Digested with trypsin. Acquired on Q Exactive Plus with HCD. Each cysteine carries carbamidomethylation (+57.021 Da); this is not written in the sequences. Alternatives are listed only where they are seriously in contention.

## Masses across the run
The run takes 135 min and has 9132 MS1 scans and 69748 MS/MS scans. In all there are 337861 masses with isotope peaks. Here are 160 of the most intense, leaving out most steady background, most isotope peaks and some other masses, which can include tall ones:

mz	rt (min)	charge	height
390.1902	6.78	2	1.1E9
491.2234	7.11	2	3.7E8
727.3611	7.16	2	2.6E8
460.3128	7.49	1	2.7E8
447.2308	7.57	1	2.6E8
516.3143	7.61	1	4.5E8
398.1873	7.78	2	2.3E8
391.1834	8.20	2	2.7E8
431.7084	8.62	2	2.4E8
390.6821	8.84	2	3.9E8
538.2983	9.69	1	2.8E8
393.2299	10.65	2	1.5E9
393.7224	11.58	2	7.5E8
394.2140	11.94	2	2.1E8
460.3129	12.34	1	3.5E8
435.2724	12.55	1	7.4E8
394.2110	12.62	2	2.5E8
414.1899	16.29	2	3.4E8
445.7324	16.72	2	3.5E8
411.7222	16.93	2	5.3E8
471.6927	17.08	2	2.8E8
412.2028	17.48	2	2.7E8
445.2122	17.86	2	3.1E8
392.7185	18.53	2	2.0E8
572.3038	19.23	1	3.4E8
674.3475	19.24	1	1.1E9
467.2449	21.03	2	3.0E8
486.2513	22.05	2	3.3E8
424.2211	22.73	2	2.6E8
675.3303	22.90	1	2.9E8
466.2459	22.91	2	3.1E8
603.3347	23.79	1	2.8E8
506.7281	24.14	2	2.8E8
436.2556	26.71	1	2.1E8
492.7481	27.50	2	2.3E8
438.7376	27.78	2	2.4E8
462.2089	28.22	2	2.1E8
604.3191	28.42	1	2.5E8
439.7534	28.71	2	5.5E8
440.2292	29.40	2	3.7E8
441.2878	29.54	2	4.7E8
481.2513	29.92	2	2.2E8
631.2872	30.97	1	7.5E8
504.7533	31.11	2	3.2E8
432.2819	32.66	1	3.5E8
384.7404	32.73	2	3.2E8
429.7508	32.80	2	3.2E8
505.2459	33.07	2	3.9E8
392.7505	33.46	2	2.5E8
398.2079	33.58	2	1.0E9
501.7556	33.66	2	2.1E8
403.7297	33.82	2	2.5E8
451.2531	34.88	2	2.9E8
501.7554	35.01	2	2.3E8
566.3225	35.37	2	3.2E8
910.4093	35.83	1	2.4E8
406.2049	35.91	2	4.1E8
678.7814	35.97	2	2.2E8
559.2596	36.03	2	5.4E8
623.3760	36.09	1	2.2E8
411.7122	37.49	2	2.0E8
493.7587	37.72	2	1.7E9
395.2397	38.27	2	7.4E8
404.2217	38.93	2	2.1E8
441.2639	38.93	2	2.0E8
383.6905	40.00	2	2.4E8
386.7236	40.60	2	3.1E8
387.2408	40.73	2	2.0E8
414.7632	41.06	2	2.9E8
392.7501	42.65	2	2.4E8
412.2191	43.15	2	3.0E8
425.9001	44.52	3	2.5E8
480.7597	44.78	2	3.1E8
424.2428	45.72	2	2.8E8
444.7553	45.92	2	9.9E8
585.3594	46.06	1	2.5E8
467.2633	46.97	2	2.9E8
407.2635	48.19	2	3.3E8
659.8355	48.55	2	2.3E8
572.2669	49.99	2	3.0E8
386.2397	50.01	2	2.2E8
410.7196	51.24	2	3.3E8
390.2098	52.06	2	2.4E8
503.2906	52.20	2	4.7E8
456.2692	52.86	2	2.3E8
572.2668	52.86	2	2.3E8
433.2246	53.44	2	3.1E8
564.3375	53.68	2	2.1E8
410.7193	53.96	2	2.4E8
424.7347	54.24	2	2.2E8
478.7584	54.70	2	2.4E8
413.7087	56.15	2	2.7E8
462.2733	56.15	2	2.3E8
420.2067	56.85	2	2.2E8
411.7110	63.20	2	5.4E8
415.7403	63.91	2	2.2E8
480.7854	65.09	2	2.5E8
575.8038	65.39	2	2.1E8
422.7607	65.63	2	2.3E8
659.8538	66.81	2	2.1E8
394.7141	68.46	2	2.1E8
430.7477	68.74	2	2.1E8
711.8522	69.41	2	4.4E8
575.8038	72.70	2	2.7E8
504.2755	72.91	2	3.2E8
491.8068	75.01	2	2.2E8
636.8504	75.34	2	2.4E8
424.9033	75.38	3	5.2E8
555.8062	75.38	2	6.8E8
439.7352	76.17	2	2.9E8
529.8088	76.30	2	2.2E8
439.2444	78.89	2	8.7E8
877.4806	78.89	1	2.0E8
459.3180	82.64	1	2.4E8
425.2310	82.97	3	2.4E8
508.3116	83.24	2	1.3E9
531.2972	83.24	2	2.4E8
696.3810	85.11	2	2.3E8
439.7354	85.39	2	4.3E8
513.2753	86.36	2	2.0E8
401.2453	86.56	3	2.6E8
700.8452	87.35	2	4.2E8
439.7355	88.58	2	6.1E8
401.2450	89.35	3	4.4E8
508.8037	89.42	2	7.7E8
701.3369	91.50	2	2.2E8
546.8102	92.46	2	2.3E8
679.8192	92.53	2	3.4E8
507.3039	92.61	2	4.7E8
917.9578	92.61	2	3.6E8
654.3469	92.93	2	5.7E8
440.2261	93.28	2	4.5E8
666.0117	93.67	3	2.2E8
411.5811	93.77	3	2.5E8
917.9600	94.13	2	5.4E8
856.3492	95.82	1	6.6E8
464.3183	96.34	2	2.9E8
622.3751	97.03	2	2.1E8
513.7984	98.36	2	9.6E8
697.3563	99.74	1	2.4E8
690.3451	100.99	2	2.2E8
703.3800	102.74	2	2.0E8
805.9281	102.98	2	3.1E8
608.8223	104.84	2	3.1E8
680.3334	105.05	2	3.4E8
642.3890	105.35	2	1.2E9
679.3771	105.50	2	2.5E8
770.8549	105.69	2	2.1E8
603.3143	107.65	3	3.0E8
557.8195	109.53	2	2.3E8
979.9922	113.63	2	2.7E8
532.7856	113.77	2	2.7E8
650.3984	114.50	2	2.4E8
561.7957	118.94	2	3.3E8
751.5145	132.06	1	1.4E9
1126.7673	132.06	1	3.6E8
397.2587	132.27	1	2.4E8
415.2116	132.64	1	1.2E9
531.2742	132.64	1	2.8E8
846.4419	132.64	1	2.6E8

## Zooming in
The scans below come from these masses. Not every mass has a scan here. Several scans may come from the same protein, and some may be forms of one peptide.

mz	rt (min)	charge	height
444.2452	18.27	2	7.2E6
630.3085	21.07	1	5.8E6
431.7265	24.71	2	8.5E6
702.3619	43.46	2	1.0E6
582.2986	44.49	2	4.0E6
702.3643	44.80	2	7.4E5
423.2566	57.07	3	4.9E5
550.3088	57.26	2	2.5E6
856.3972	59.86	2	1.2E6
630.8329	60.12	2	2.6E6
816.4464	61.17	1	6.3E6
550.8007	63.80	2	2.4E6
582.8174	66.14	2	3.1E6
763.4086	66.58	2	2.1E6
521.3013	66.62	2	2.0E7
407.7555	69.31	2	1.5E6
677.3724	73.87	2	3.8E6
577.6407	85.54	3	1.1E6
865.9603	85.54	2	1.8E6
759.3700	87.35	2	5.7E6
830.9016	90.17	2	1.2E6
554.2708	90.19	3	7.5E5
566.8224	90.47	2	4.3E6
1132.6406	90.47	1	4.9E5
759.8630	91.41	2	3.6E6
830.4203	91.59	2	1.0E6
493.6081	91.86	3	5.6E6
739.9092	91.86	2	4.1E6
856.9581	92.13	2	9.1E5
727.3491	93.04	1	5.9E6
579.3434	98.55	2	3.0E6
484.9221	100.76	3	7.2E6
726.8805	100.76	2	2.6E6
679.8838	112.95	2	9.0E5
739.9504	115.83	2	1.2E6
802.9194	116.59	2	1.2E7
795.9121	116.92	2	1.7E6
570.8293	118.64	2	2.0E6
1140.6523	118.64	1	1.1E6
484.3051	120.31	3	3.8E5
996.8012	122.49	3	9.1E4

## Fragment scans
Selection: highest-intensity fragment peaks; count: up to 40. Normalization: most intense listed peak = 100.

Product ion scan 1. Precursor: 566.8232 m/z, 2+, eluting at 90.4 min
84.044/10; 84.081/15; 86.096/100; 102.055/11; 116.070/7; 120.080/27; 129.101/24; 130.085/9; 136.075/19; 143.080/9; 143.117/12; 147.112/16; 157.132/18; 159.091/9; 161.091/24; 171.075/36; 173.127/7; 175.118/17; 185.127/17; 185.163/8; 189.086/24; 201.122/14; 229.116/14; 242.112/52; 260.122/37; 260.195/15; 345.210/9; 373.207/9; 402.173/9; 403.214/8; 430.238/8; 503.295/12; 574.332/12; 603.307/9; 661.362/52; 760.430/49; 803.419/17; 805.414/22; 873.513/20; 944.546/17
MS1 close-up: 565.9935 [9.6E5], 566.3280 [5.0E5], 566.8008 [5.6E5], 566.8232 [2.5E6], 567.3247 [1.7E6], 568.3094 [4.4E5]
Peak labels: 86.096 (immonium L/I), 661.362 (y6), 242.112 (b3-H2O), 760.430 (y7), 260.122 (b3), 171.075 (b2-H2O), 161.091 (a2), 189.086 (b2), 129.101 (y1-H2O), 873.513 (y8), 157.132 (AI-CO internal), 944.546 (y9), 185.127 (AI internal), 147.112 (y1), 260.195 (y2), 84.081 (immonium K-NH3), 574.332 (y5), 373.207 (b4), 402.173 (SGAW internal), 159.091 (immonium W), 130.085 (y1-NH3), 345.210 (a4)
Putative IDs:
  TSAIVSGAWLK - 0.98

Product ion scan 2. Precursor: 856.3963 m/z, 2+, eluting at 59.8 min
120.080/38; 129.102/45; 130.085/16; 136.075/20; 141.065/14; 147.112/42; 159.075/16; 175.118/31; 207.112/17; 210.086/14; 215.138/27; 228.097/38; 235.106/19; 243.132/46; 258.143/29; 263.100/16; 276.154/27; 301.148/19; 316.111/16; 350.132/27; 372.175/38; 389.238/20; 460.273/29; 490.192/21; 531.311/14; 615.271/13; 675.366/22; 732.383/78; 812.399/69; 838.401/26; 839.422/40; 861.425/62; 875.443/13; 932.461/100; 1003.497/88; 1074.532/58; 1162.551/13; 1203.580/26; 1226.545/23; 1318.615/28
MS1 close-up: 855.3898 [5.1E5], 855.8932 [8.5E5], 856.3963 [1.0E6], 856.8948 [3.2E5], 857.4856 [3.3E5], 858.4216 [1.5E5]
Peak labels: 932.461 (y10), 1003.497 (y11), 732.383 (y8), 861.425 (y9), 1074.532 (y12), 243.132 (IE internal), 129.102 (y1-H2O), 147.112 (y1), 228.097 (b3-H2O), 120.080 (immonium F), 460.273 (y4), 258.143 (y2-H2O), 1318.615 (y14), 215.138 (IE-CO internal), 276.154 (y2), 350.132 (SFD internal), 1203.580 (y13), 675.366 (y7), 490.192 (b5-H2O), 389.238 (y3), 235.106 (SF internal), 207.112 (SF-CO internal), 263.100 (FD internal), 316.111 (DEA internal), 130.085 (y1-NH3), 159.075 (b2), 531.311 (y5), 141.065 (b2-H2O)
Putative IDs:
  GTSFDEAAAEGGSAAIEK via the M+1 peak - 0.99

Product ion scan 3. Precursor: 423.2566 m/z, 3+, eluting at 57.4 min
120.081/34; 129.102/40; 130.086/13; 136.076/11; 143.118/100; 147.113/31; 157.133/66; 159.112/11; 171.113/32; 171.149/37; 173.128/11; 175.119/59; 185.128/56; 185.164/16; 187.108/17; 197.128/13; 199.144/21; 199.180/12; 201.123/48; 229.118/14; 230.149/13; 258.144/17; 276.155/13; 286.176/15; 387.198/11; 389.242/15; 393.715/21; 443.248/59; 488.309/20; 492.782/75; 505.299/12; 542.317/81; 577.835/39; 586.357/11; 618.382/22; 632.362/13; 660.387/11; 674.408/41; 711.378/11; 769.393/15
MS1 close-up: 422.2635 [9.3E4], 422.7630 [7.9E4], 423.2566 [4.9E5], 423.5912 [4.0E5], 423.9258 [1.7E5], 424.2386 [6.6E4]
Peak labels: 143.118 (AV-CO internal), 542.317 (y10²⁺), 492.782 (y9²⁺), 157.133 (a2), 175.119 (y1), 443.248 (y8²⁺), 185.128 (b2), 577.835 (y11²⁺), 171.149 (VV-CO internal), 171.113 (AV internal), 199.144 (VV internal), 393.715 (y7²⁺), 187.108 (SV internal), 769.393 (y7-NH3), 159.112 (SV-CO internal), 387.198 (y3)
Putative IDs:
  LAVVVGSVRPN(deam)R - 0.98

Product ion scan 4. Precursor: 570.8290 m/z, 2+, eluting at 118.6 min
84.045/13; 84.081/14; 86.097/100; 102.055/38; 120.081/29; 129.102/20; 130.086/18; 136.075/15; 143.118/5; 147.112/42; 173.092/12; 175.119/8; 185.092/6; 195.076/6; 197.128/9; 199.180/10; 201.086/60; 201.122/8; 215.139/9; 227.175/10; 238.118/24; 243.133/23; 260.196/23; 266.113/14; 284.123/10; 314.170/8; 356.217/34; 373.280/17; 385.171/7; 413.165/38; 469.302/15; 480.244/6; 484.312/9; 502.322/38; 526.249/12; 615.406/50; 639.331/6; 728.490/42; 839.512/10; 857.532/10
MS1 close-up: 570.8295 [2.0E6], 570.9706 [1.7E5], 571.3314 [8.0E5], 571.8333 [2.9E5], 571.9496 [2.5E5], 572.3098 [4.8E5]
Peak labels: 86.097 (immonium L/I), 201.086 (AE internal), 615.406 (y5), 728.490 (y6), 147.112 (y1), 502.322 (y4), 102.055 (immonium E), 413.165 (b4), 356.217 (ELI internal), 260.196 (y2), 243.133 (EL internal), 129.102 (y1-H2O), 130.086 (y1-NH3), 373.280 (y3), 469.302 (LIEL internal), 266.113 (b3-H2O), 84.081 (immonium K-NH3), 84.045 (a1), 526.249 (b5), 173.092 (TA internal), 227.175 (LI internal), 857.532 (y7), 199.180 (LI-CO internal), 284.123 (b3), 215.139 (EL-CO internal), 484.312 (y4-H2O), 314.170 (AEL internal), 385.171 (a4), 639.331 (b6), 195.076 (b2-H2O), 185.092 (a2)
Putative IDs:
  (pyro)-QTAELIELIK - 0.99

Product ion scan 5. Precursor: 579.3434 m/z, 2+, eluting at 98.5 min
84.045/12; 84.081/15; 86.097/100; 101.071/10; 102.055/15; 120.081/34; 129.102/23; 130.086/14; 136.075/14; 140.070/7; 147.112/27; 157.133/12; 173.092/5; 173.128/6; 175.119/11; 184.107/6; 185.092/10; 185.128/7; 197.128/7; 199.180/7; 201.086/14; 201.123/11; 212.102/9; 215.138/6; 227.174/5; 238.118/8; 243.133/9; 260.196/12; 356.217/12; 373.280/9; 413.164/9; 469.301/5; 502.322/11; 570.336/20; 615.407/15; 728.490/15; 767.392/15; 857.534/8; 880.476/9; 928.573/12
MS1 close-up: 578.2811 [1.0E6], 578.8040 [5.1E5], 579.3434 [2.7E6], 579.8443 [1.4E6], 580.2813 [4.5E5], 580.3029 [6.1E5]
Against scan 4, the neutral mass is about 17.03 Da heavier. The peaks in common include that scan's y1, y2, y3, y4, y5, y6 and y7.
Peak labels: 86.097 (immonium L/I), 147.112 (y1), 129.102 (y1-H2O), 570.336 (parent-H2O²⁺), 767.392 (b7-H2O), 728.490 (y6), 102.055 (immonium E), 615.407 (y5), 84.081 (immonium K-NH3), 130.086 (y1-NH3), 201.086 (AE internal), 356.217 (ELI internal), 260.196 (y2), 84.045 (immonium E-H2O), 928.573 (y8), 502.322 (y4), 101.071 (a1), 243.133 (EL internal), 373.280 (y3), 413.164 (b4-NH3), 212.102 (b2-H2O), 880.476 (b8-H2O), 857.534 (y7), 199.180 (LI-CO internal), 215.138 (EL-CO internal), 469.301 (LIEL internal), 227.174 (LI internal), 173.092 (TA internal)
Putative IDs:
  QTAELIELIK - 0.99

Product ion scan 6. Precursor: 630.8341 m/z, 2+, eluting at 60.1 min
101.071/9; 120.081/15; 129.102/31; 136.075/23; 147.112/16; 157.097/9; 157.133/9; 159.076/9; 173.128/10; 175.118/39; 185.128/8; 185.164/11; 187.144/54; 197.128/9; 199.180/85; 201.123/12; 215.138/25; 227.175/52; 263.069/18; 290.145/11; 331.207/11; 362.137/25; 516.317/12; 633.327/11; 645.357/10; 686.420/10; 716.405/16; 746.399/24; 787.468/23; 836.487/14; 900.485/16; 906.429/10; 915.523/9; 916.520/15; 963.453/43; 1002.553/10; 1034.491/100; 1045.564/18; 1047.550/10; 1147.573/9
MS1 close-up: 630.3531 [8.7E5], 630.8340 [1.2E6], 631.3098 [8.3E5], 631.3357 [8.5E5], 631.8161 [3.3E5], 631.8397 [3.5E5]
Peak labels: 1034.491 (y9), 199.180 (a2), 227.175 (b2), 963.453 (y8), 175.118 (y1), 746.399 (y6), 516.317 (y4), 906.429 (y7), 645.357 (y5), 157.133 (LA-CO internal), 1147.573 (y10), 185.128 (LA internal)
Putative IDs:
  ILAGCTEVIER - 0.99

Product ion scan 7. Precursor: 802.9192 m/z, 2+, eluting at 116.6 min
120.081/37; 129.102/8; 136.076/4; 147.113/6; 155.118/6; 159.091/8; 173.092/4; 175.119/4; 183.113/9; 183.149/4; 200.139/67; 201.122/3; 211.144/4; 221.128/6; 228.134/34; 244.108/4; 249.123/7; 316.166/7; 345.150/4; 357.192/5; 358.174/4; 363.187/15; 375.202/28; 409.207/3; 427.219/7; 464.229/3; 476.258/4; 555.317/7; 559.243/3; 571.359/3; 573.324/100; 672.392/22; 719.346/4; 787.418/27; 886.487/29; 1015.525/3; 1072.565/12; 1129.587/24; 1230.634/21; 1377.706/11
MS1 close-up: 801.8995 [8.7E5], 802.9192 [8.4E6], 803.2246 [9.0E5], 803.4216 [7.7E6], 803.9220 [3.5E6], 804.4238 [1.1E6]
Peak labels: none
Putative IDs: no peptide assigned

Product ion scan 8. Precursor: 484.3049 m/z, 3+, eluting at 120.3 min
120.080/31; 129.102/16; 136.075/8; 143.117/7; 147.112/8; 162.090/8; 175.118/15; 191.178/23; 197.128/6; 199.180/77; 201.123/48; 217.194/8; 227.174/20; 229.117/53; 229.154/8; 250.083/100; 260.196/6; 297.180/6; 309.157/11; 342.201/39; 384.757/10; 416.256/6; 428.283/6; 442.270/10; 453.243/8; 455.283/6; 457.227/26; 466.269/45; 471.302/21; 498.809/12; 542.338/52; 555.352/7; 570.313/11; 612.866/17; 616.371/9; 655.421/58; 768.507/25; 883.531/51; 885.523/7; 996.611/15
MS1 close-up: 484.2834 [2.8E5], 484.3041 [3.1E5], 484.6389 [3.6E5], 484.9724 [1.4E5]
Peak labels: 199.180 (a2), 655.421 (y6), 229.117 (LD internal), 542.338 (y5), 883.531 (y8), 201.123 (LD-CO internal), 342.201 (b3), 457.227 (DLLD internal), 768.507 (y7), 471.302 (y4), 227.174 (b2), 612.866 (y11²⁺), 175.118 (y1), 996.611 (y9), 498.809 (y9²⁺), 384.757 (y7²⁺), 442.270 (y8²⁺), 555.352 (y10²⁺), 455.283 (b4)
Putative IDs:
  ILDLLDILAKPAR - 0.99

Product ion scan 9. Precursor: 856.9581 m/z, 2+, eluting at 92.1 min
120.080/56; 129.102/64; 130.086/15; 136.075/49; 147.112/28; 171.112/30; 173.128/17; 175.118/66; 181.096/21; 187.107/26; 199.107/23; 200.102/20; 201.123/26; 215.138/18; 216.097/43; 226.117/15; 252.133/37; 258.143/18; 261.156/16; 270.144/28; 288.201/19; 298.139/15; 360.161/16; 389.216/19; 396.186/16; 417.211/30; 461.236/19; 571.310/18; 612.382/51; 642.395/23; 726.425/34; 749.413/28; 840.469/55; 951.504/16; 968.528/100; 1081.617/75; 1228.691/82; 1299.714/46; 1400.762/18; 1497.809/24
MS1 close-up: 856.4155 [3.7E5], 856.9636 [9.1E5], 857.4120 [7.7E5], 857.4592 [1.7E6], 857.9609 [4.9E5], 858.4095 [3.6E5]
Peak labels: 968.528 (y8), 1228.691 (y10), 1081.617 (y9), 175.118 (y1), 120.080 (immonium F), 840.469 (y7), 612.382 (y5), 1299.714 (y11), 216.097 (b2), 252.133 (PTA-H2O internal), 726.425 (y6), 417.211 (PTAF internal), 171.112 (PT-CO internal), 749.413 (y13²⁺), 270.144 (PTA internal), 1497.809 (y13), 199.107 (PT internal), 181.096 (PT-H2O internal), 389.216 (FIQ internal), 288.201 (y2), 1400.762 (y12), 951.504 (y8-NH3), 396.186 (b4-H2O)
Putative IDs:
  TNPTAFIQNNPNLLR - 0.99

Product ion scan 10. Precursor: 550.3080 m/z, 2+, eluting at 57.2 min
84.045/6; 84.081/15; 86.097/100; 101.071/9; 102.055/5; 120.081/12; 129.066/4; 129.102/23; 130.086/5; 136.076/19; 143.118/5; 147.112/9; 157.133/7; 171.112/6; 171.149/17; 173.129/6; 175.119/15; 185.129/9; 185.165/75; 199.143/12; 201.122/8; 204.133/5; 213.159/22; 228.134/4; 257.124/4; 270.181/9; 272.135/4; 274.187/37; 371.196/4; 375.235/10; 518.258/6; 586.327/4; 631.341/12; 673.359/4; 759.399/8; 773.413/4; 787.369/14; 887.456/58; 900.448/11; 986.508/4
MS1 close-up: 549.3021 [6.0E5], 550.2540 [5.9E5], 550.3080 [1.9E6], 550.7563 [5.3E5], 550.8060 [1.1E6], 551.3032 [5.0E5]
Peak labels: 86.097 (immonium L/I), 185.165 (a2), 887.456 (y8), 274.187 (y2), 213.159 (b2), 175.119 (y1), 631.341 (y5), 270.181 (b3), 101.071 (immonium Q), 759.399 (y6), 518.258 (y4), 84.045 (immonium E-H2O), 102.055 (immonium E), 257.124 (GAQ internal), 371.196 (y6-H2O²⁺), 228.134 (VGA internal), 129.066 (GA internal)
Putative IDs:
  LVGAQIEDVR - 0.99

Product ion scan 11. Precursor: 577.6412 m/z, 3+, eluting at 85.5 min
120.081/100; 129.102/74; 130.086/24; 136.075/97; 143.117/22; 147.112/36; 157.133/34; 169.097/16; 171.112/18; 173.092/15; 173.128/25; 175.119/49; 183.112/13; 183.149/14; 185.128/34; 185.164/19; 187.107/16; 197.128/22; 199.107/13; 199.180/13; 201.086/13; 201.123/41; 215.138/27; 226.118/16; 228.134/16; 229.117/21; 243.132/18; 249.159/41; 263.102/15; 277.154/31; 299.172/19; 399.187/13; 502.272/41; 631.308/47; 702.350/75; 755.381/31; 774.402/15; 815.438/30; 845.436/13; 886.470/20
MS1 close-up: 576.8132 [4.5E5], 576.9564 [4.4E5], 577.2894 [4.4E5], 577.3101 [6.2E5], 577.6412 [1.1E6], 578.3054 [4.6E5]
Peak labels: 136.075 (immonium Y), 702.350 (y6), 175.119 (y1), 631.308 (y5), 249.159 (a2), 502.272 (y4), 277.154 (b2), 815.438 (y7), 886.470 (y8), 774.402 (b7), 845.436 (b8), 399.187 (APTE internal)
Putative IDs:
  LYVAPTEAALAEAQQR - 0.99

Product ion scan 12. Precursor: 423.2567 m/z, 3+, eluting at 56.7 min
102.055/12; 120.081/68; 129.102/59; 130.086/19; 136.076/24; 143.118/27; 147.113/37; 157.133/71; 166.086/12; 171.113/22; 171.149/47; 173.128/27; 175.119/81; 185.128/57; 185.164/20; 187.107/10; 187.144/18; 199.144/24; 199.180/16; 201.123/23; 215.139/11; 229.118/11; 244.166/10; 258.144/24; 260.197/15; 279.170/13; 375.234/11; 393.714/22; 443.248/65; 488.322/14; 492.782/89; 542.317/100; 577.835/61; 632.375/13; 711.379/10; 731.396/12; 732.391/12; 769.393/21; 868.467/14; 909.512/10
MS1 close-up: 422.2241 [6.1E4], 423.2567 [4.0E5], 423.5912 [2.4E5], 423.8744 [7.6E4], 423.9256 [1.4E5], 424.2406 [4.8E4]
Same precursor as scan 3. The peaks in common include scan 3's b2, y1, y7²⁺, y8²⁺, y9²⁺, y10²⁺ and y11²⁺.
Peak labels: 542.317 (y10²⁺), 492.782 (y9²⁺), 175.119 (y1), 157.133 (a2), 443.248 (y8²⁺), 577.835 (y11²⁺), 185.128 (b2), 171.149 (VV-CO internal), 143.118 (AV-CO internal), 199.144 (VV internal), 171.113 (AV internal), 393.714 (y7²⁺), 769.393 (y7-NH3), 868.467 (y8-NH3), 187.107 (SV internal)
Putative IDs:
  LAVVVGSVRPN(deam)R - 0.98

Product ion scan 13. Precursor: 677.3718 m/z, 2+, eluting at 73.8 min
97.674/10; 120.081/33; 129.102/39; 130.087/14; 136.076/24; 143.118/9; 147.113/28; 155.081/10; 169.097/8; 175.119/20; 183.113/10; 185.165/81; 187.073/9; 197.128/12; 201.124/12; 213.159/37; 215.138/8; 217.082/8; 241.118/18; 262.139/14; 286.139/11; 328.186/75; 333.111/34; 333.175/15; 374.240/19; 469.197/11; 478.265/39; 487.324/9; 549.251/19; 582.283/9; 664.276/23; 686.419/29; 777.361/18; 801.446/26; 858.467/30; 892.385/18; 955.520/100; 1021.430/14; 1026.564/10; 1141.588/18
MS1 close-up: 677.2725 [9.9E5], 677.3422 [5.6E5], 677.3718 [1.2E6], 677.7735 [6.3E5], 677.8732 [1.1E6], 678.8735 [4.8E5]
Peak labels: 955.520 (y11), 185.165 (a2), 328.186 (b3), 478.265 (y11²⁺), 129.102 (y1-H2O), 213.159 (b2), 858.467 (y10), 686.419 (y8), 147.113 (y1), 801.446 (y9), 374.240 (y4), 1141.588 (y13), 130.087 (y1-NH3), 286.139 (VDA internal), 155.081 (PG internal), 1026.564 (y12), 487.324 (y5), 187.073 (DA internal), 169.097 (AP internal)
Putative IDs:
  LVDAPGN(deam)GAAIGGLK - 0.99

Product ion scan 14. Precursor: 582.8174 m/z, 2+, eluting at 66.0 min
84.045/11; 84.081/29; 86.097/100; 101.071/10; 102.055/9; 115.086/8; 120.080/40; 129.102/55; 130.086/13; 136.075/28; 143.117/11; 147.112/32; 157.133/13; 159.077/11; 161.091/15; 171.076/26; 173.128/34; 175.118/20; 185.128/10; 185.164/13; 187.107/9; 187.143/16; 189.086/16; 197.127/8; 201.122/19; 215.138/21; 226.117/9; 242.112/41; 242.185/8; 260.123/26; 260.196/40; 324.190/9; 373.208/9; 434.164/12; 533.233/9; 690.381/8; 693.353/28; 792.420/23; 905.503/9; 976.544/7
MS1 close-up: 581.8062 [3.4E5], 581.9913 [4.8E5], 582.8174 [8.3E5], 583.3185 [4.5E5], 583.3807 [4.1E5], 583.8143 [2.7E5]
Against scan 1, this peptide measures about 31.99 Da heavier. The peaks in common include scan 1's b2, b3, b4, y1 and y2. Moved by the same mass: scan 1's y6 to 693.353, y7 to 792.420, y8 to 905.503, y9 to 976.544.
Peak labels: 86.097 (immonium L/I), 129.102 (y1-H2O), 242.112 (b3-H2O), 260.196 (y2), 147.112 (y1), 84.081 (immonium K-NH3), 693.353 (y6), 171.076 (b2-H2O), 260.123 (b3), 792.420 (y7), 189.086 (b2), 161.091 (a2), 130.086 (y1-NH3), 157.133 (AI-CO internal), 434.164 (SGAW(diox) internal), 159.077 (SA internal), 185.128 (AI internal), 187.107 (VS internal), 905.503 (y8), 373.208 (b4), 242.185 (y2-H2O), 976.544 (y9)
Putative IDs:
  TSAIVSGAW(diox)LK - 0.85

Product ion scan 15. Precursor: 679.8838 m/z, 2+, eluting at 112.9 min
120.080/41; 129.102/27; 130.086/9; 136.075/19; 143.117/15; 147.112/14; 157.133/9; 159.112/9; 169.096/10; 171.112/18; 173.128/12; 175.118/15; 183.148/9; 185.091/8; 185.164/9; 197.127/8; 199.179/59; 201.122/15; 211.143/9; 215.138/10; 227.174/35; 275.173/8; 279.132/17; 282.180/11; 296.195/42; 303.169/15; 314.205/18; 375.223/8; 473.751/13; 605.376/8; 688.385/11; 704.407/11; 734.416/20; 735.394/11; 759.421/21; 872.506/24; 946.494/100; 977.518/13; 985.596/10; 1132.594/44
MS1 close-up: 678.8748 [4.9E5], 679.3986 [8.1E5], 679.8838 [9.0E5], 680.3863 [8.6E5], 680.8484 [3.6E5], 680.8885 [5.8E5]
Peak labels: 946.494 (y8), 199.179 (a2), 1132.594 (y10), 296.195 (b3-H2O), 120.080 (immonium F), 227.174 (b2), 734.416 (y6), 314.205 (b3), 171.112 (LG internal), 175.118 (y1), 143.117 (LG-CO internal), 201.122 (IS internal), 473.751 (y8²⁺), 173.128 (IS-CO internal), 605.376 (y5), 197.127 (VP internal)
Putative IDs:
  LISVPDEFLLGR - 0.90

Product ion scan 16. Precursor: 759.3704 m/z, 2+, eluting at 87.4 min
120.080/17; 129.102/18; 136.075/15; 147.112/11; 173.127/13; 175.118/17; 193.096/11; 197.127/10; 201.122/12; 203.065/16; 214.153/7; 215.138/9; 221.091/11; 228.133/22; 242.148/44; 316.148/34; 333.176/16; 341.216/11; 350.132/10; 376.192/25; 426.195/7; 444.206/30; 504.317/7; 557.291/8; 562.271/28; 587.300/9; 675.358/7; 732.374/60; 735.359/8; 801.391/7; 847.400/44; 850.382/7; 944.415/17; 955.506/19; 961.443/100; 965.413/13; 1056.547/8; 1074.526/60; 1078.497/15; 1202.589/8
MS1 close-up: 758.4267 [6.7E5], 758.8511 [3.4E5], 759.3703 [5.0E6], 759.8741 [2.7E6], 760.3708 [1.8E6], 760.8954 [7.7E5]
Peak labels: 961.443 (y9), 732.374 (y7), 1074.526 (y10), 242.148 (LQ internal), 847.400 (y8), 316.148 (b3), 444.206 (b4), 562.271 (y5), 376.192 (y4), 228.133 (IN internal), 944.415 (y9-NH3), 175.118 (y1), 203.065 (b2), 557.291 (b5), 1202.589 (y11), 426.195 (b4-H2O), 214.153 (LQ-CO internal), 675.358 (y6)
Putative IDs:
  SDLQINDGIWGGSR - 0.99

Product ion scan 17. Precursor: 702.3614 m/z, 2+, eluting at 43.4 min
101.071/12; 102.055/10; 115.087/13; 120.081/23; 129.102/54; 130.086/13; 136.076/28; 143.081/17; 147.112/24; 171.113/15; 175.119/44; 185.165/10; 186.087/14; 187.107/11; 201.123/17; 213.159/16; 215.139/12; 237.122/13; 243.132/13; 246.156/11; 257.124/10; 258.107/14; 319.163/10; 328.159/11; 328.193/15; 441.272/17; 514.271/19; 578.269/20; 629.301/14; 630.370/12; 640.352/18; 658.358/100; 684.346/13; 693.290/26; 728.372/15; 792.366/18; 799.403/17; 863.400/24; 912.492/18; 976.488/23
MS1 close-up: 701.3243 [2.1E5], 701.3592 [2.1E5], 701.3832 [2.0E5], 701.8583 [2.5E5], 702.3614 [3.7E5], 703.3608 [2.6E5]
Peak labels: 175.119 (y1), 693.290 (y6), 863.400 (y8), 976.488 (y9), 578.269 (y5), 514.271 (y5-CH4SO), 912.492 (y9-CH4SO), 792.366 (y7), 799.403 (y8-CH4SO), 143.081 (b2), 728.372 (y7-CH4SO), 629.301 (y6-CH4SO), 115.087 (a2), 101.071 (immonium Q), 328.159 (b4), 246.156 (y2), 257.124 (AGQ internal)
Putative IDs:
  AAGQVLAVDQGM(ox)AR via the M+1 peak - 0.99

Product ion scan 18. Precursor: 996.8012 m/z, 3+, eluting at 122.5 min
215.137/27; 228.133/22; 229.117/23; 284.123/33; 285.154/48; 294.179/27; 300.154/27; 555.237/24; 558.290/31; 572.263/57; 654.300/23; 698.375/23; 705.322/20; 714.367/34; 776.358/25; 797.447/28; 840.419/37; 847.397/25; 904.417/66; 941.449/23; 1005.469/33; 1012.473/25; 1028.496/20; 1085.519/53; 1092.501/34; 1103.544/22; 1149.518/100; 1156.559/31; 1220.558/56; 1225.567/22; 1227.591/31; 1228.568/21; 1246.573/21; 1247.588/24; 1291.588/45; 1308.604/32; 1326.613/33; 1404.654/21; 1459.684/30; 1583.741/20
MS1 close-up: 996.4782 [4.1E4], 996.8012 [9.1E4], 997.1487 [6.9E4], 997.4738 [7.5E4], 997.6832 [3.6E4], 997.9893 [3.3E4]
Peak labels: 1149.518 (y11), 904.417 (y8), 572.263 (b6), 1220.558 (y12), 1085.519 (y11-CH4SO), 285.154 (b3), 1291.588 (y13), 840.419 (y8-CH4SO), 1092.501 (y10), 1326.613 (b13), 1005.469 (y9), 1308.604 (b13-H2O), 558.290 (y4), 1156.559 (y12-CH4SO), 1227.591 (y13-CH4SO), 300.154 (LAD internal), 294.179 (y2), 776.358 (y6), 847.397 (y7), 555.237 (b6-NH3), 229.117 (N(deam)L internal), 1225.567 (b12), 228.133 (NL internal), 1404.654 (y14), 1028.496 (y10-CH4SO), 705.322 (y5), 1583.741 (b15)
Putative IDs:
  GNLADTPAQN(deam)LETWAIAAGSTGAAM(ox)YTFK via the M+1 peak - 0.65
  GNLADTPAQ(deam)NLETWAIAAGSTGAAM(ox)YTFK via the M+1 peak - 0.20

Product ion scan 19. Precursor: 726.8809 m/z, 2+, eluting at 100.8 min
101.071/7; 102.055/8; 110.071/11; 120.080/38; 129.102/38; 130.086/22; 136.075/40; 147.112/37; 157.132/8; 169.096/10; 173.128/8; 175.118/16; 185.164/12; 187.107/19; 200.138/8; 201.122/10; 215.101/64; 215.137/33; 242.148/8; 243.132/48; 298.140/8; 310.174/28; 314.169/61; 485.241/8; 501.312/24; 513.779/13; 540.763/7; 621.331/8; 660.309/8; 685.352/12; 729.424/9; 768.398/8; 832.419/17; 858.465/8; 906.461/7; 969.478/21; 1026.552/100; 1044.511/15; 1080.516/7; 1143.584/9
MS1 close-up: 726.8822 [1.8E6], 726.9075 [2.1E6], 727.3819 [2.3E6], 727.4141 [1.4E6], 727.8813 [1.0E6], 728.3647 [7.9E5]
Peak labels: 243.132 (b2), 136.075 (immonium Y), 120.080 (immonium F), 129.102 (y1-H2O), 147.112 (y1), 215.137 (a2), 310.174 (y2), 130.086 (y1-NH3), 969.478 (y7), 832.419 (y6), 1044.511 (b8), 685.352 (y5), 110.071 (immonium H), 1143.584 (b9), 242.148 (IQ internal), 621.331 (b5), 485.241 (y7²⁺), 768.398 (b6), 102.055 (immonium E), 101.071 (immonium Q), 540.763 (y8-NH3²⁺), 1080.516 (y8-NH3)
Putative IDs:
  LEIQHFFEVYK - 0.99

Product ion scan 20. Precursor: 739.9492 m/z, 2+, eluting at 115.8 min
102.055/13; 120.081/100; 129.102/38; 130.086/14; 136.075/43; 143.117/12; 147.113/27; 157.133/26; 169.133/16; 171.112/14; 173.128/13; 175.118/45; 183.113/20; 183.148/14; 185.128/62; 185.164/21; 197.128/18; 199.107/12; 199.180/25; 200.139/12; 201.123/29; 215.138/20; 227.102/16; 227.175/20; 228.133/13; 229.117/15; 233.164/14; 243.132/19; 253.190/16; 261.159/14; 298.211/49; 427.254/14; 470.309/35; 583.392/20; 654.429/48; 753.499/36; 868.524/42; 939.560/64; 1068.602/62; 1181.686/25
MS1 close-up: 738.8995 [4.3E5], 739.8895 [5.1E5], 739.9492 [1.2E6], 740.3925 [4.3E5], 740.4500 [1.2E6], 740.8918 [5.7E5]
Peak labels: 939.560 (y9), 1068.602 (y10), 185.128 (b2), 298.211 (b3), 654.429 (y6), 175.118 (y1), 868.524 (y8), 753.499 (y7), 470.309 (y4), 157.133 (a2), 199.180 (LL-CO internal), 1181.686 (y11), 227.175 (LL internal), 215.138 (LE-CO internal), 583.392 (y5), 243.132 (LE internal), 197.128 (PV internal), 169.133 (PV-CO internal), 171.112 (VA internal), 427.254 (ALLE internal), 102.055 (immonium E), 143.117 (VA-CO internal)
Putative IDs:
  IALLEADVALPVVR - 0.99

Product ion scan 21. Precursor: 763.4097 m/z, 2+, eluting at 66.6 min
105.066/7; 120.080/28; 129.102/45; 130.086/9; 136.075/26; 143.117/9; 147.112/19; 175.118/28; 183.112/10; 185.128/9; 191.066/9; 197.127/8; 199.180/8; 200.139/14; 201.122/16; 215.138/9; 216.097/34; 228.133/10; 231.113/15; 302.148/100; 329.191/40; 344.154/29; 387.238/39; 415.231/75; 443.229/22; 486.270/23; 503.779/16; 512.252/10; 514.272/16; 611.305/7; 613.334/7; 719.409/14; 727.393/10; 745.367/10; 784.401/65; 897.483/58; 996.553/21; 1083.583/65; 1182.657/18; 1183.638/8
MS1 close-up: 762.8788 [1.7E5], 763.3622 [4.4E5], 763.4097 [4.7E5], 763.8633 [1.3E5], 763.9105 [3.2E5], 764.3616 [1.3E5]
Peak labels: 415.231 (a4), 784.401 (y8), 1083.583 (b11), 897.483 (y9), 329.191 (y3), 216.097 (b2), 344.154 (b3), 175.118 (y1), 443.229 (b4), 996.553 (y10), 1182.657 (y12), 514.272 (y5), 200.139 (QV-CO internal), 512.252 (b5-H2O), 727.393 (y7), 228.133 (QV internal), 613.334 (y6), 611.305 (b6-H2O)
Putative IDs:
  SQQVSVLGNVANPGR - 0.99

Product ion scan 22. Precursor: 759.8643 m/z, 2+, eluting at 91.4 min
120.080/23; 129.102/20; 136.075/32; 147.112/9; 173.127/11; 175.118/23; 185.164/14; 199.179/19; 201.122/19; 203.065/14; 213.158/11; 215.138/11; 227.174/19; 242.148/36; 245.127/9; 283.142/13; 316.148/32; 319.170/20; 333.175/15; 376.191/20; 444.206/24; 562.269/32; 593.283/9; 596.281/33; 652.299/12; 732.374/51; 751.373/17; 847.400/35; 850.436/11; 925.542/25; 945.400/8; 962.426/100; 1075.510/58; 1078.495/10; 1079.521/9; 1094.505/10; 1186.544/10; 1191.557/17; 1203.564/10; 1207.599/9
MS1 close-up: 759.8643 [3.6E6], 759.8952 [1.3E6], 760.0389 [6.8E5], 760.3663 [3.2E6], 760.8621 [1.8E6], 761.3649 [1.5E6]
Relative to scan 16, this peptide measures about 0.99 Da heavier. The peaks in common include that scan's b2, b3, b4, y1, y4, y5, y7 and y8. Shifted by that mass: that scan's y9 to 962.426, y10 to 1075.510, y11 to 1203.564.
Peak labels: 962.426 (y9), 1075.510 (y10), 732.374 (y7), 242.148 (LQ internal), 847.400 (y8), 316.148 (b3), 562.269 (y5), 444.206 (b4), 175.118 (y1), 376.191 (y4), 319.170 (y3), 203.065 (b2), 1203.564 (y11), 1186.544 (y11-NH3), 593.283 (y11-H2O²⁺), 945.400 (y9-NH3)
Putative IDs:
  SDLQIN(deam)DGIWGGSR - 0.99

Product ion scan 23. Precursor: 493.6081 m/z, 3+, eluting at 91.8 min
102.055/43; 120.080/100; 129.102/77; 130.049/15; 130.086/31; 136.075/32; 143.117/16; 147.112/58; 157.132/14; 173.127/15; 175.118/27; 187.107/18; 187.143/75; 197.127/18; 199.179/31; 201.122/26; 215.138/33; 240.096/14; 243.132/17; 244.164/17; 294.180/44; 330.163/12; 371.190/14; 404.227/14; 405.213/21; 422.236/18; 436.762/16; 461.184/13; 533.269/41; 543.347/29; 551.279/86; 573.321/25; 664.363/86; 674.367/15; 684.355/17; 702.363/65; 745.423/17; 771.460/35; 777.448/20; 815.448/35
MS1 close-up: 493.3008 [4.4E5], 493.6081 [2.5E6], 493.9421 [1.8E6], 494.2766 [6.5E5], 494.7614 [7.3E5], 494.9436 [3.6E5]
Peak labels: 120.080 (immonium F), 664.363 (y5), 551.279 (y4), 129.102 (y1-H2O), 187.143 (LT-CO internal), 702.363 (b6), 147.112 (y1), 294.180 (y2), 102.055 (immonium E), 533.269 (y4-H2O), 815.448 (b7), 215.138 (LT internal), 130.086 (y1-NH3), 573.321 (b5), 405.213 (y3-NH3), 777.448 (y6), 422.236 (y3), 197.127 (LT-H2O internal), 684.355 (b6-H2O), 243.132 (EL internal), 674.367 (a6), 404.227 (y3-H2O), 371.190 (IEQ internal), 461.184 (TTEE internal)
Putative IDs:
  KLTTEELIEQFK - 0.99

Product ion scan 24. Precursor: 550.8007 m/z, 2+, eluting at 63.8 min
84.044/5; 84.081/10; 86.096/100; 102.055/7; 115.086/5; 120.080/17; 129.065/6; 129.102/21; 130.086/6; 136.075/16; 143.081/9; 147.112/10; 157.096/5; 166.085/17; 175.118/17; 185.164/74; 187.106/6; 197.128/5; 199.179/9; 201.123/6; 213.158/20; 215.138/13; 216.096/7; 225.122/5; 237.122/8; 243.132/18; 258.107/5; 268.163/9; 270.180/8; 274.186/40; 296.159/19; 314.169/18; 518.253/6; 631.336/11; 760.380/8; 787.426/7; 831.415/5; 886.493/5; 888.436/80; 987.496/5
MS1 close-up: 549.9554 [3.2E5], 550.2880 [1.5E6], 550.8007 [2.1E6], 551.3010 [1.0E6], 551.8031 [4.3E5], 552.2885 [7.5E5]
Against scan 10, this peptide measures about 0.99 Da heavier. Recurring here: that scan's b2, b3, y1, y2, y4 and y5. Moved by the same mass: scan 10's y6 to 760.380, y8 to 888.436.
Peak labels: 86.096 (immonium L/I), 888.436 (y8), 185.164 (a2), 274.186 (y2), 129.102 (VG-CO internal), 213.158 (b2), 243.132 (Q(deam)I internal), 314.169 (AQ(deam)I internal), 175.118 (y1), 215.138 (Q(deam)I-CO internal), 631.336 (y5), 760.380 (y6), 270.180 (b3), 102.055 (immonium E), 518.253 (y4), 129.065 (GA internal), 157.096 (VG internal), 987.496 (y9), 831.415 (y7), 84.044 (immonium E-H2O), 258.107 (GAQ(deam) internal)
Putative IDs:
  LVGAQ(deam)IEDVR - 0.99

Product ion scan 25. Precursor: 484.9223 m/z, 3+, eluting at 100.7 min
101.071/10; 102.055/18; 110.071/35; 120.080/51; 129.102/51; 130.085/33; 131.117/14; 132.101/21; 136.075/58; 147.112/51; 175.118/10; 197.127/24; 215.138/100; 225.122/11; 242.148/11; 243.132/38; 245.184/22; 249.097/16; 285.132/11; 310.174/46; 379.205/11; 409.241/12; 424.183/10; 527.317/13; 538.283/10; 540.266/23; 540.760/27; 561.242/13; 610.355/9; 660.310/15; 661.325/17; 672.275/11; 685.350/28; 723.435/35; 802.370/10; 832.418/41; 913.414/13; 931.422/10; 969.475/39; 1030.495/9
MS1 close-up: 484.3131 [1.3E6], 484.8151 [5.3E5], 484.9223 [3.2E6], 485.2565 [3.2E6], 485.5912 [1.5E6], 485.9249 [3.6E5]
The same neutral mass as scan 19, at another charge and at about the same time. The peaks in common include that scan's b2, y1, y2, y5, y6 and y7.
Peak labels: 215.138 (a2), 136.075 (immonium Y), 120.080 (immonium F), 129.102 (y1-H2O), 147.112 (y1), 310.174 (y2), 832.418 (y6), 969.475 (y7), 243.132 (b2), 110.071 (immonium H), 130.085 (y1-NH3), 685.350 (y5), 540.760 (y8-NH3²⁺), 540.266 (y8-H2O²⁺), 102.055 (immonium E), 661.325 (y10-H2O²⁺), 561.242 (HFFE internal), 409.241 (y3), 242.148 (IQ internal), 225.122 (b2-H2O), 379.205 (IQH internal), 285.132 (HF internal), 101.071 (immonium Q), 424.183 (FFE internal), 538.283 (y4)
Putative IDs:
  LEIQHFFEVYK - 0.99

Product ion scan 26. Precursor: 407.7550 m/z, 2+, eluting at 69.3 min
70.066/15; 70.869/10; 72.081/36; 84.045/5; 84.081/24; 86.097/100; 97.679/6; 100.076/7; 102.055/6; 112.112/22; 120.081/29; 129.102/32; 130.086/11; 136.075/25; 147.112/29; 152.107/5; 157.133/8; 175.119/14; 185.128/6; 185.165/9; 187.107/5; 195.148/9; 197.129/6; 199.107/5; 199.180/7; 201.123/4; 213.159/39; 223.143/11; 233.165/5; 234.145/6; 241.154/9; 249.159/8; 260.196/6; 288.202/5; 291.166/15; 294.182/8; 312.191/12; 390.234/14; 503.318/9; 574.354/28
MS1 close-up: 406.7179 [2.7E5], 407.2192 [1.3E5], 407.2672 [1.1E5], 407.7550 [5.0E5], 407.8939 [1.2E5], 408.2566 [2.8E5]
Peak labels: 86.097 (immonium L/I), 213.159 (a2), 72.081 (immonium V), 129.102 (y1-H2O), 147.112 (y1), 574.354 (y6), 84.081 (immonium K-NH3), 112.112 (a1), 291.166 (y3), 390.234 (y4), 312.191 (b3), 130.086 (y1-NH3), 223.143 (b2-H2O), 241.154 (b2), 503.318 (y5), 294.182 (b3-H2O), 157.133 (AL-CO internal), 234.145 (y2), 185.128 (AL internal), 187.107 (y4-NH3²⁺)
Putative IDs:
  (+26)-LTALVGSK - 0.85

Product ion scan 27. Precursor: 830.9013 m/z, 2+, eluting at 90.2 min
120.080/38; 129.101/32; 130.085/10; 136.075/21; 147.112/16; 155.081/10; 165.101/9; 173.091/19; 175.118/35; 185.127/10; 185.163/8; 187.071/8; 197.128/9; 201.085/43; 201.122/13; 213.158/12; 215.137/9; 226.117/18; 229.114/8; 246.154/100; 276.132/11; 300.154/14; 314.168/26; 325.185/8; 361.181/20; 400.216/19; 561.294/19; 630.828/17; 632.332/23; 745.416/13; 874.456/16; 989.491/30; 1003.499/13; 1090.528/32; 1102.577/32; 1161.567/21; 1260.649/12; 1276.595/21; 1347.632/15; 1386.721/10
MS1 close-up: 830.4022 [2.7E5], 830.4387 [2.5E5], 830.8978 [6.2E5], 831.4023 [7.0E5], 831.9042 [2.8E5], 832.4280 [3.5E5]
Peak labels: 246.154 (y2), 201.085 (b2), 175.118 (y1), 1090.528 (y10), 314.168 (b3), 632.332 (y6), 1161.567 (y11), 1276.595 (y12), 361.181 (y3), 561.294 (y5), 173.091 (a2), 874.456 (y8), 1347.632 (y13), 300.154 (LAD internal), 745.416 (y7), 1003.499 (y9), 201.122 (SL internal), 185.127 (LA internal), 187.071 (AD internal)
Putative IDs:
  AELADASEELASLN(deam)AR - 0.99

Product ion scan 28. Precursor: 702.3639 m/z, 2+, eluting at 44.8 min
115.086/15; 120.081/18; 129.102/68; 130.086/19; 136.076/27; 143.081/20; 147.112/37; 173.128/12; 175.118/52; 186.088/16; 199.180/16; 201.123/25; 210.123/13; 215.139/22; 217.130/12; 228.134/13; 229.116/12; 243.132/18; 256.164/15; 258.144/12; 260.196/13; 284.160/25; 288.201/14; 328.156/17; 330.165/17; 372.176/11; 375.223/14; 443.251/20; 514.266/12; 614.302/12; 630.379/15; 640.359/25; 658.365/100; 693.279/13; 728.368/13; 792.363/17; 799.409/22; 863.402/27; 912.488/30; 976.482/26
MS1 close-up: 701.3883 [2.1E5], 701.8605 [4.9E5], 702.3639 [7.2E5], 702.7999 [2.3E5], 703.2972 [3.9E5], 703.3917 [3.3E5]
Peak labels: 175.118 (y1), 912.488 (y9-CH4SO), 863.402 (y8), 976.482 (y9), 143.081 (b2), 792.363 (y7), 328.156 (b4), 115.086 (a2), 728.368 (y7-CH4SO)
Putative IDs:
  AAGQVLAVDQGM(ox)AR via the M+1 peak - 0.70

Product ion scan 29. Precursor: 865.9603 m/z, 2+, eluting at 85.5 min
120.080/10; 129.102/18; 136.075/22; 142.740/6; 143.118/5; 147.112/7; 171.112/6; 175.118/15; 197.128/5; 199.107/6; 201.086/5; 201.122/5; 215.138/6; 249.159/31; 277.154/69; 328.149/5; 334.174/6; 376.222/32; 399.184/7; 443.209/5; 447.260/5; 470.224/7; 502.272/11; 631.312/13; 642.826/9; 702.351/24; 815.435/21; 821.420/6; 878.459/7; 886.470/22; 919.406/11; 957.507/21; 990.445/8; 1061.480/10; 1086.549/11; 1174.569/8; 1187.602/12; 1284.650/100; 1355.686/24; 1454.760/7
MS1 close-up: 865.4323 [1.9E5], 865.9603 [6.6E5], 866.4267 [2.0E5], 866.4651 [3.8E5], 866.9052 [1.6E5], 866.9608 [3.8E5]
The same neutral mass as scan 11, at another charge and at about the same time. Shared peaks include that scan's b2, y1, y4, y5, y6, y7 and y8.
Peak labels: 1284.650 (y12), 277.154 (b2), 376.222 (b3), 249.159 (a2), 702.351 (y6), 1355.686 (y13), 136.075 (immonium Y), 886.470 (y8), 815.435 (y7), 957.507 (y9), 175.118 (y1), 631.312 (y5), 1187.602 (y11), 1086.549 (y10), 502.272 (y4), 642.826 (y12²⁺), 399.184 (APTE internal), 470.224 (PTEAA internal), 1454.760 (y14), 171.112 (VA internal), 199.107 (PT internal), 334.174 (YVA internal), 447.260 (b4), 328.149 (PTE internal), 201.086 (EA internal), 143.118 (VA-CO internal)
Putative IDs:
  LYVAPTEAALAEAQQR - 0.99

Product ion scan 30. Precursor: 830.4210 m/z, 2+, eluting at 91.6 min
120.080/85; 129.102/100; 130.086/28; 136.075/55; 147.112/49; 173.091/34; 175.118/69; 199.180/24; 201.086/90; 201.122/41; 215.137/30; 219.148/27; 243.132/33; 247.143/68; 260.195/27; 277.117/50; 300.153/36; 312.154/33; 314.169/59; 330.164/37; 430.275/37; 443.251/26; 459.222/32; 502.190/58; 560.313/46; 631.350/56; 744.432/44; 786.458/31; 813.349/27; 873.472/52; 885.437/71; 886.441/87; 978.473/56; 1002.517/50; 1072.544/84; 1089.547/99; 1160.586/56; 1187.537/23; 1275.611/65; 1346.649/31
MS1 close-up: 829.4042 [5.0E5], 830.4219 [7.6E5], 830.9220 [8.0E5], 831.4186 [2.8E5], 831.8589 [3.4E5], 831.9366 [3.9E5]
Compared with scan 27, the neutral mass is about 0.96 Da lighter. Shared peaks include scan 27's b2, b3 and y1. Moved by the same mass: scan 27's y9 to 1002.517, y10 to 1089.547, y11 to 1160.586, y12 to 1275.611, y13 to 1346.649.
Peak labels: 1089.547 (y10), 201.086 (b2), 175.118 (y1), 1275.611 (y12), 314.169 (b3), 1160.586 (y11), 631.350 (y6), 873.472 (y8), 1002.517 (y9), 560.313 (y5), 744.432 (y7), 201.122 (SL internal), 300.153 (LAD internal), 173.091 (a2), 243.132 (EL internal), 1346.649 (y13), 215.137 (EL-CO internal), 1187.537 (b12)
Putative IDs:
  AELADASEELASLNAR - 0.90

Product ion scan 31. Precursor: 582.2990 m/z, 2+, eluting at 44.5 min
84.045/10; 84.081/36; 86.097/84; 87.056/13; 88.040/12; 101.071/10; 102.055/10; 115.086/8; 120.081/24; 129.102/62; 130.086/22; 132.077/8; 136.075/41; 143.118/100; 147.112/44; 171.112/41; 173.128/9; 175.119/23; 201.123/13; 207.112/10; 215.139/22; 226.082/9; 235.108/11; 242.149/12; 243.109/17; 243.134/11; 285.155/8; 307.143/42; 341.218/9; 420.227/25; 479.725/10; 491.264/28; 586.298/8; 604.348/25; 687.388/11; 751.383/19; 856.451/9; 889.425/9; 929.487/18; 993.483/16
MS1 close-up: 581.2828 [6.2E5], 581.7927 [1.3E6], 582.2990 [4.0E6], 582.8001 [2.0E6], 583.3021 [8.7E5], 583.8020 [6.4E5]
Peak labels: 143.118 (a2), 86.097 (immonium L/I), 129.102 (y1-H2O), 147.112 (y1), 307.143 (y2), 171.112 (b2), 84.081 (immonium K-NH3), 491.264 (y4), 420.227 (y3), 604.348 (y5), 130.086 (y1-NH3), 751.383 (y6), 929.487 (y8-CH4SO), 243.109 (NQ internal), 993.483 (y8), 87.056 (immonium N), 687.388 (y6-CH4SO), 84.045 (immonium Q-NH3), 101.071 (immonium Q), 285.155 (b3)
Putative IDs:
  AVNQM(ox)LALCK - 0.99

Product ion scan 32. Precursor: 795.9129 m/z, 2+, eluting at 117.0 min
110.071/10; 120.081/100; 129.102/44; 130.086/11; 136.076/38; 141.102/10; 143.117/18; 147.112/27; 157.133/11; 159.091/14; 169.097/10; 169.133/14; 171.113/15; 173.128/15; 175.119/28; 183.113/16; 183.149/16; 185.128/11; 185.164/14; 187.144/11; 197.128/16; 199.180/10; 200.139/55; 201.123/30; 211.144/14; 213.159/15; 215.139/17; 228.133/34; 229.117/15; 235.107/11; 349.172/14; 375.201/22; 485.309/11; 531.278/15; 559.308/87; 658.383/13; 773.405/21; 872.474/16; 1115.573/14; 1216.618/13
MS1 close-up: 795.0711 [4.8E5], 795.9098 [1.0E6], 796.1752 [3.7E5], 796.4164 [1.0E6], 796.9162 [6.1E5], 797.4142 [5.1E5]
Peak labels: 120.081 (immonium F), 559.308 (y5), 200.139 (a2), 129.102 (y1-H2O), 228.133 (b2), 201.123 (LS internal), 147.112 (y1), 375.201 (b3), 773.405 (y7), 183.113 (LS-H2O internal), 197.128 (VP internal), 183.149 (PL-CO internal), 872.474 (y8), 173.128 (LS-CO internal), 1115.573 (y10), 349.172 (y3), 211.144 (PL internal), 169.133 (VP-CO internal), 159.091 (immonium W), 1216.618 (y11), 658.383 (y6), 130.086 (y1-NH3)
Putative IDs:
  NLFTGWVDVPLSDK - 0.99

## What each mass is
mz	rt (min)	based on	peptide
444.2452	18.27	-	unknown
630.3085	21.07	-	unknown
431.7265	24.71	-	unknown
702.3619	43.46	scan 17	AAGQVLAVDQGM(ox)AR via the M+1 peak
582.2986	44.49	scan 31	AVNQM(ox)LALCK
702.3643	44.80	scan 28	AAGQVLAVDQGM(ox)AR via the M+1 peak (uncertain)
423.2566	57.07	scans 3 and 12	LAVVVGSVRPN(deam)R
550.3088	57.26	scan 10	LVGAQIEDVR
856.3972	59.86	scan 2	GTSFDEAAAEGGSAAIEK via the M+1 peak
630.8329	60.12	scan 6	ILAGCTEVIER
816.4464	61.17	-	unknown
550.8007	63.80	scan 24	LVGAQ(deam)IEDVR
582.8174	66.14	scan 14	TSAIVSGAW(diox)LK
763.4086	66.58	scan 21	SQQVSVLGNVANPGR
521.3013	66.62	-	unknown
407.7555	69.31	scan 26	(+26)-LTALVGSK
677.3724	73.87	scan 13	LVDAPGN(deam)GAAIGGLK
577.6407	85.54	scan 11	LYVAPTEAALAEAQQR
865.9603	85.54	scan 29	LYVAPTEAALAEAQQR
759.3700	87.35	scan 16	SDLQINDGIWGGSR
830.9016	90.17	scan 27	AELADASEELASLN(deam)AR
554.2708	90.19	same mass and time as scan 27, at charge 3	AELADASEELASLN(deam)AR
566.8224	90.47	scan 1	TSAIVSGAWLK
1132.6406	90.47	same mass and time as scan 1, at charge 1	TSAIVSGAWLK
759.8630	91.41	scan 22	SDLQIN(deam)DGIWGGSR
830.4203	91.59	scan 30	AELADASEELASLNAR
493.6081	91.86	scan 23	KLTTEELIEQFK
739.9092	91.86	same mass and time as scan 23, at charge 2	KLTTEELIEQFK
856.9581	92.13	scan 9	TNPTAFIQNNPNLLR
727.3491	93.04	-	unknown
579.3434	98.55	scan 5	QTAELIELIK
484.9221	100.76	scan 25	LEIQHFFEVYK
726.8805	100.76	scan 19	LEIQHFFEVYK
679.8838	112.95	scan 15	LISVPDEFLLGR
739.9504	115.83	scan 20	IALLEADVALPVVR
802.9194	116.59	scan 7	unknown
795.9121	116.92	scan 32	NLFTGWVDVPLSDK
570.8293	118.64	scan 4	(pyro)-QTAELIELIK
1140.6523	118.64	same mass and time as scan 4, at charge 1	(pyro)-QTAELIELIK
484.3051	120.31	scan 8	ILDLLDILAKPAR
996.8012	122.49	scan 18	GNLADTPAQN(deam)LETWAIAAGSTGAAM(ox)YTFK via the M+1 peak (uncertain)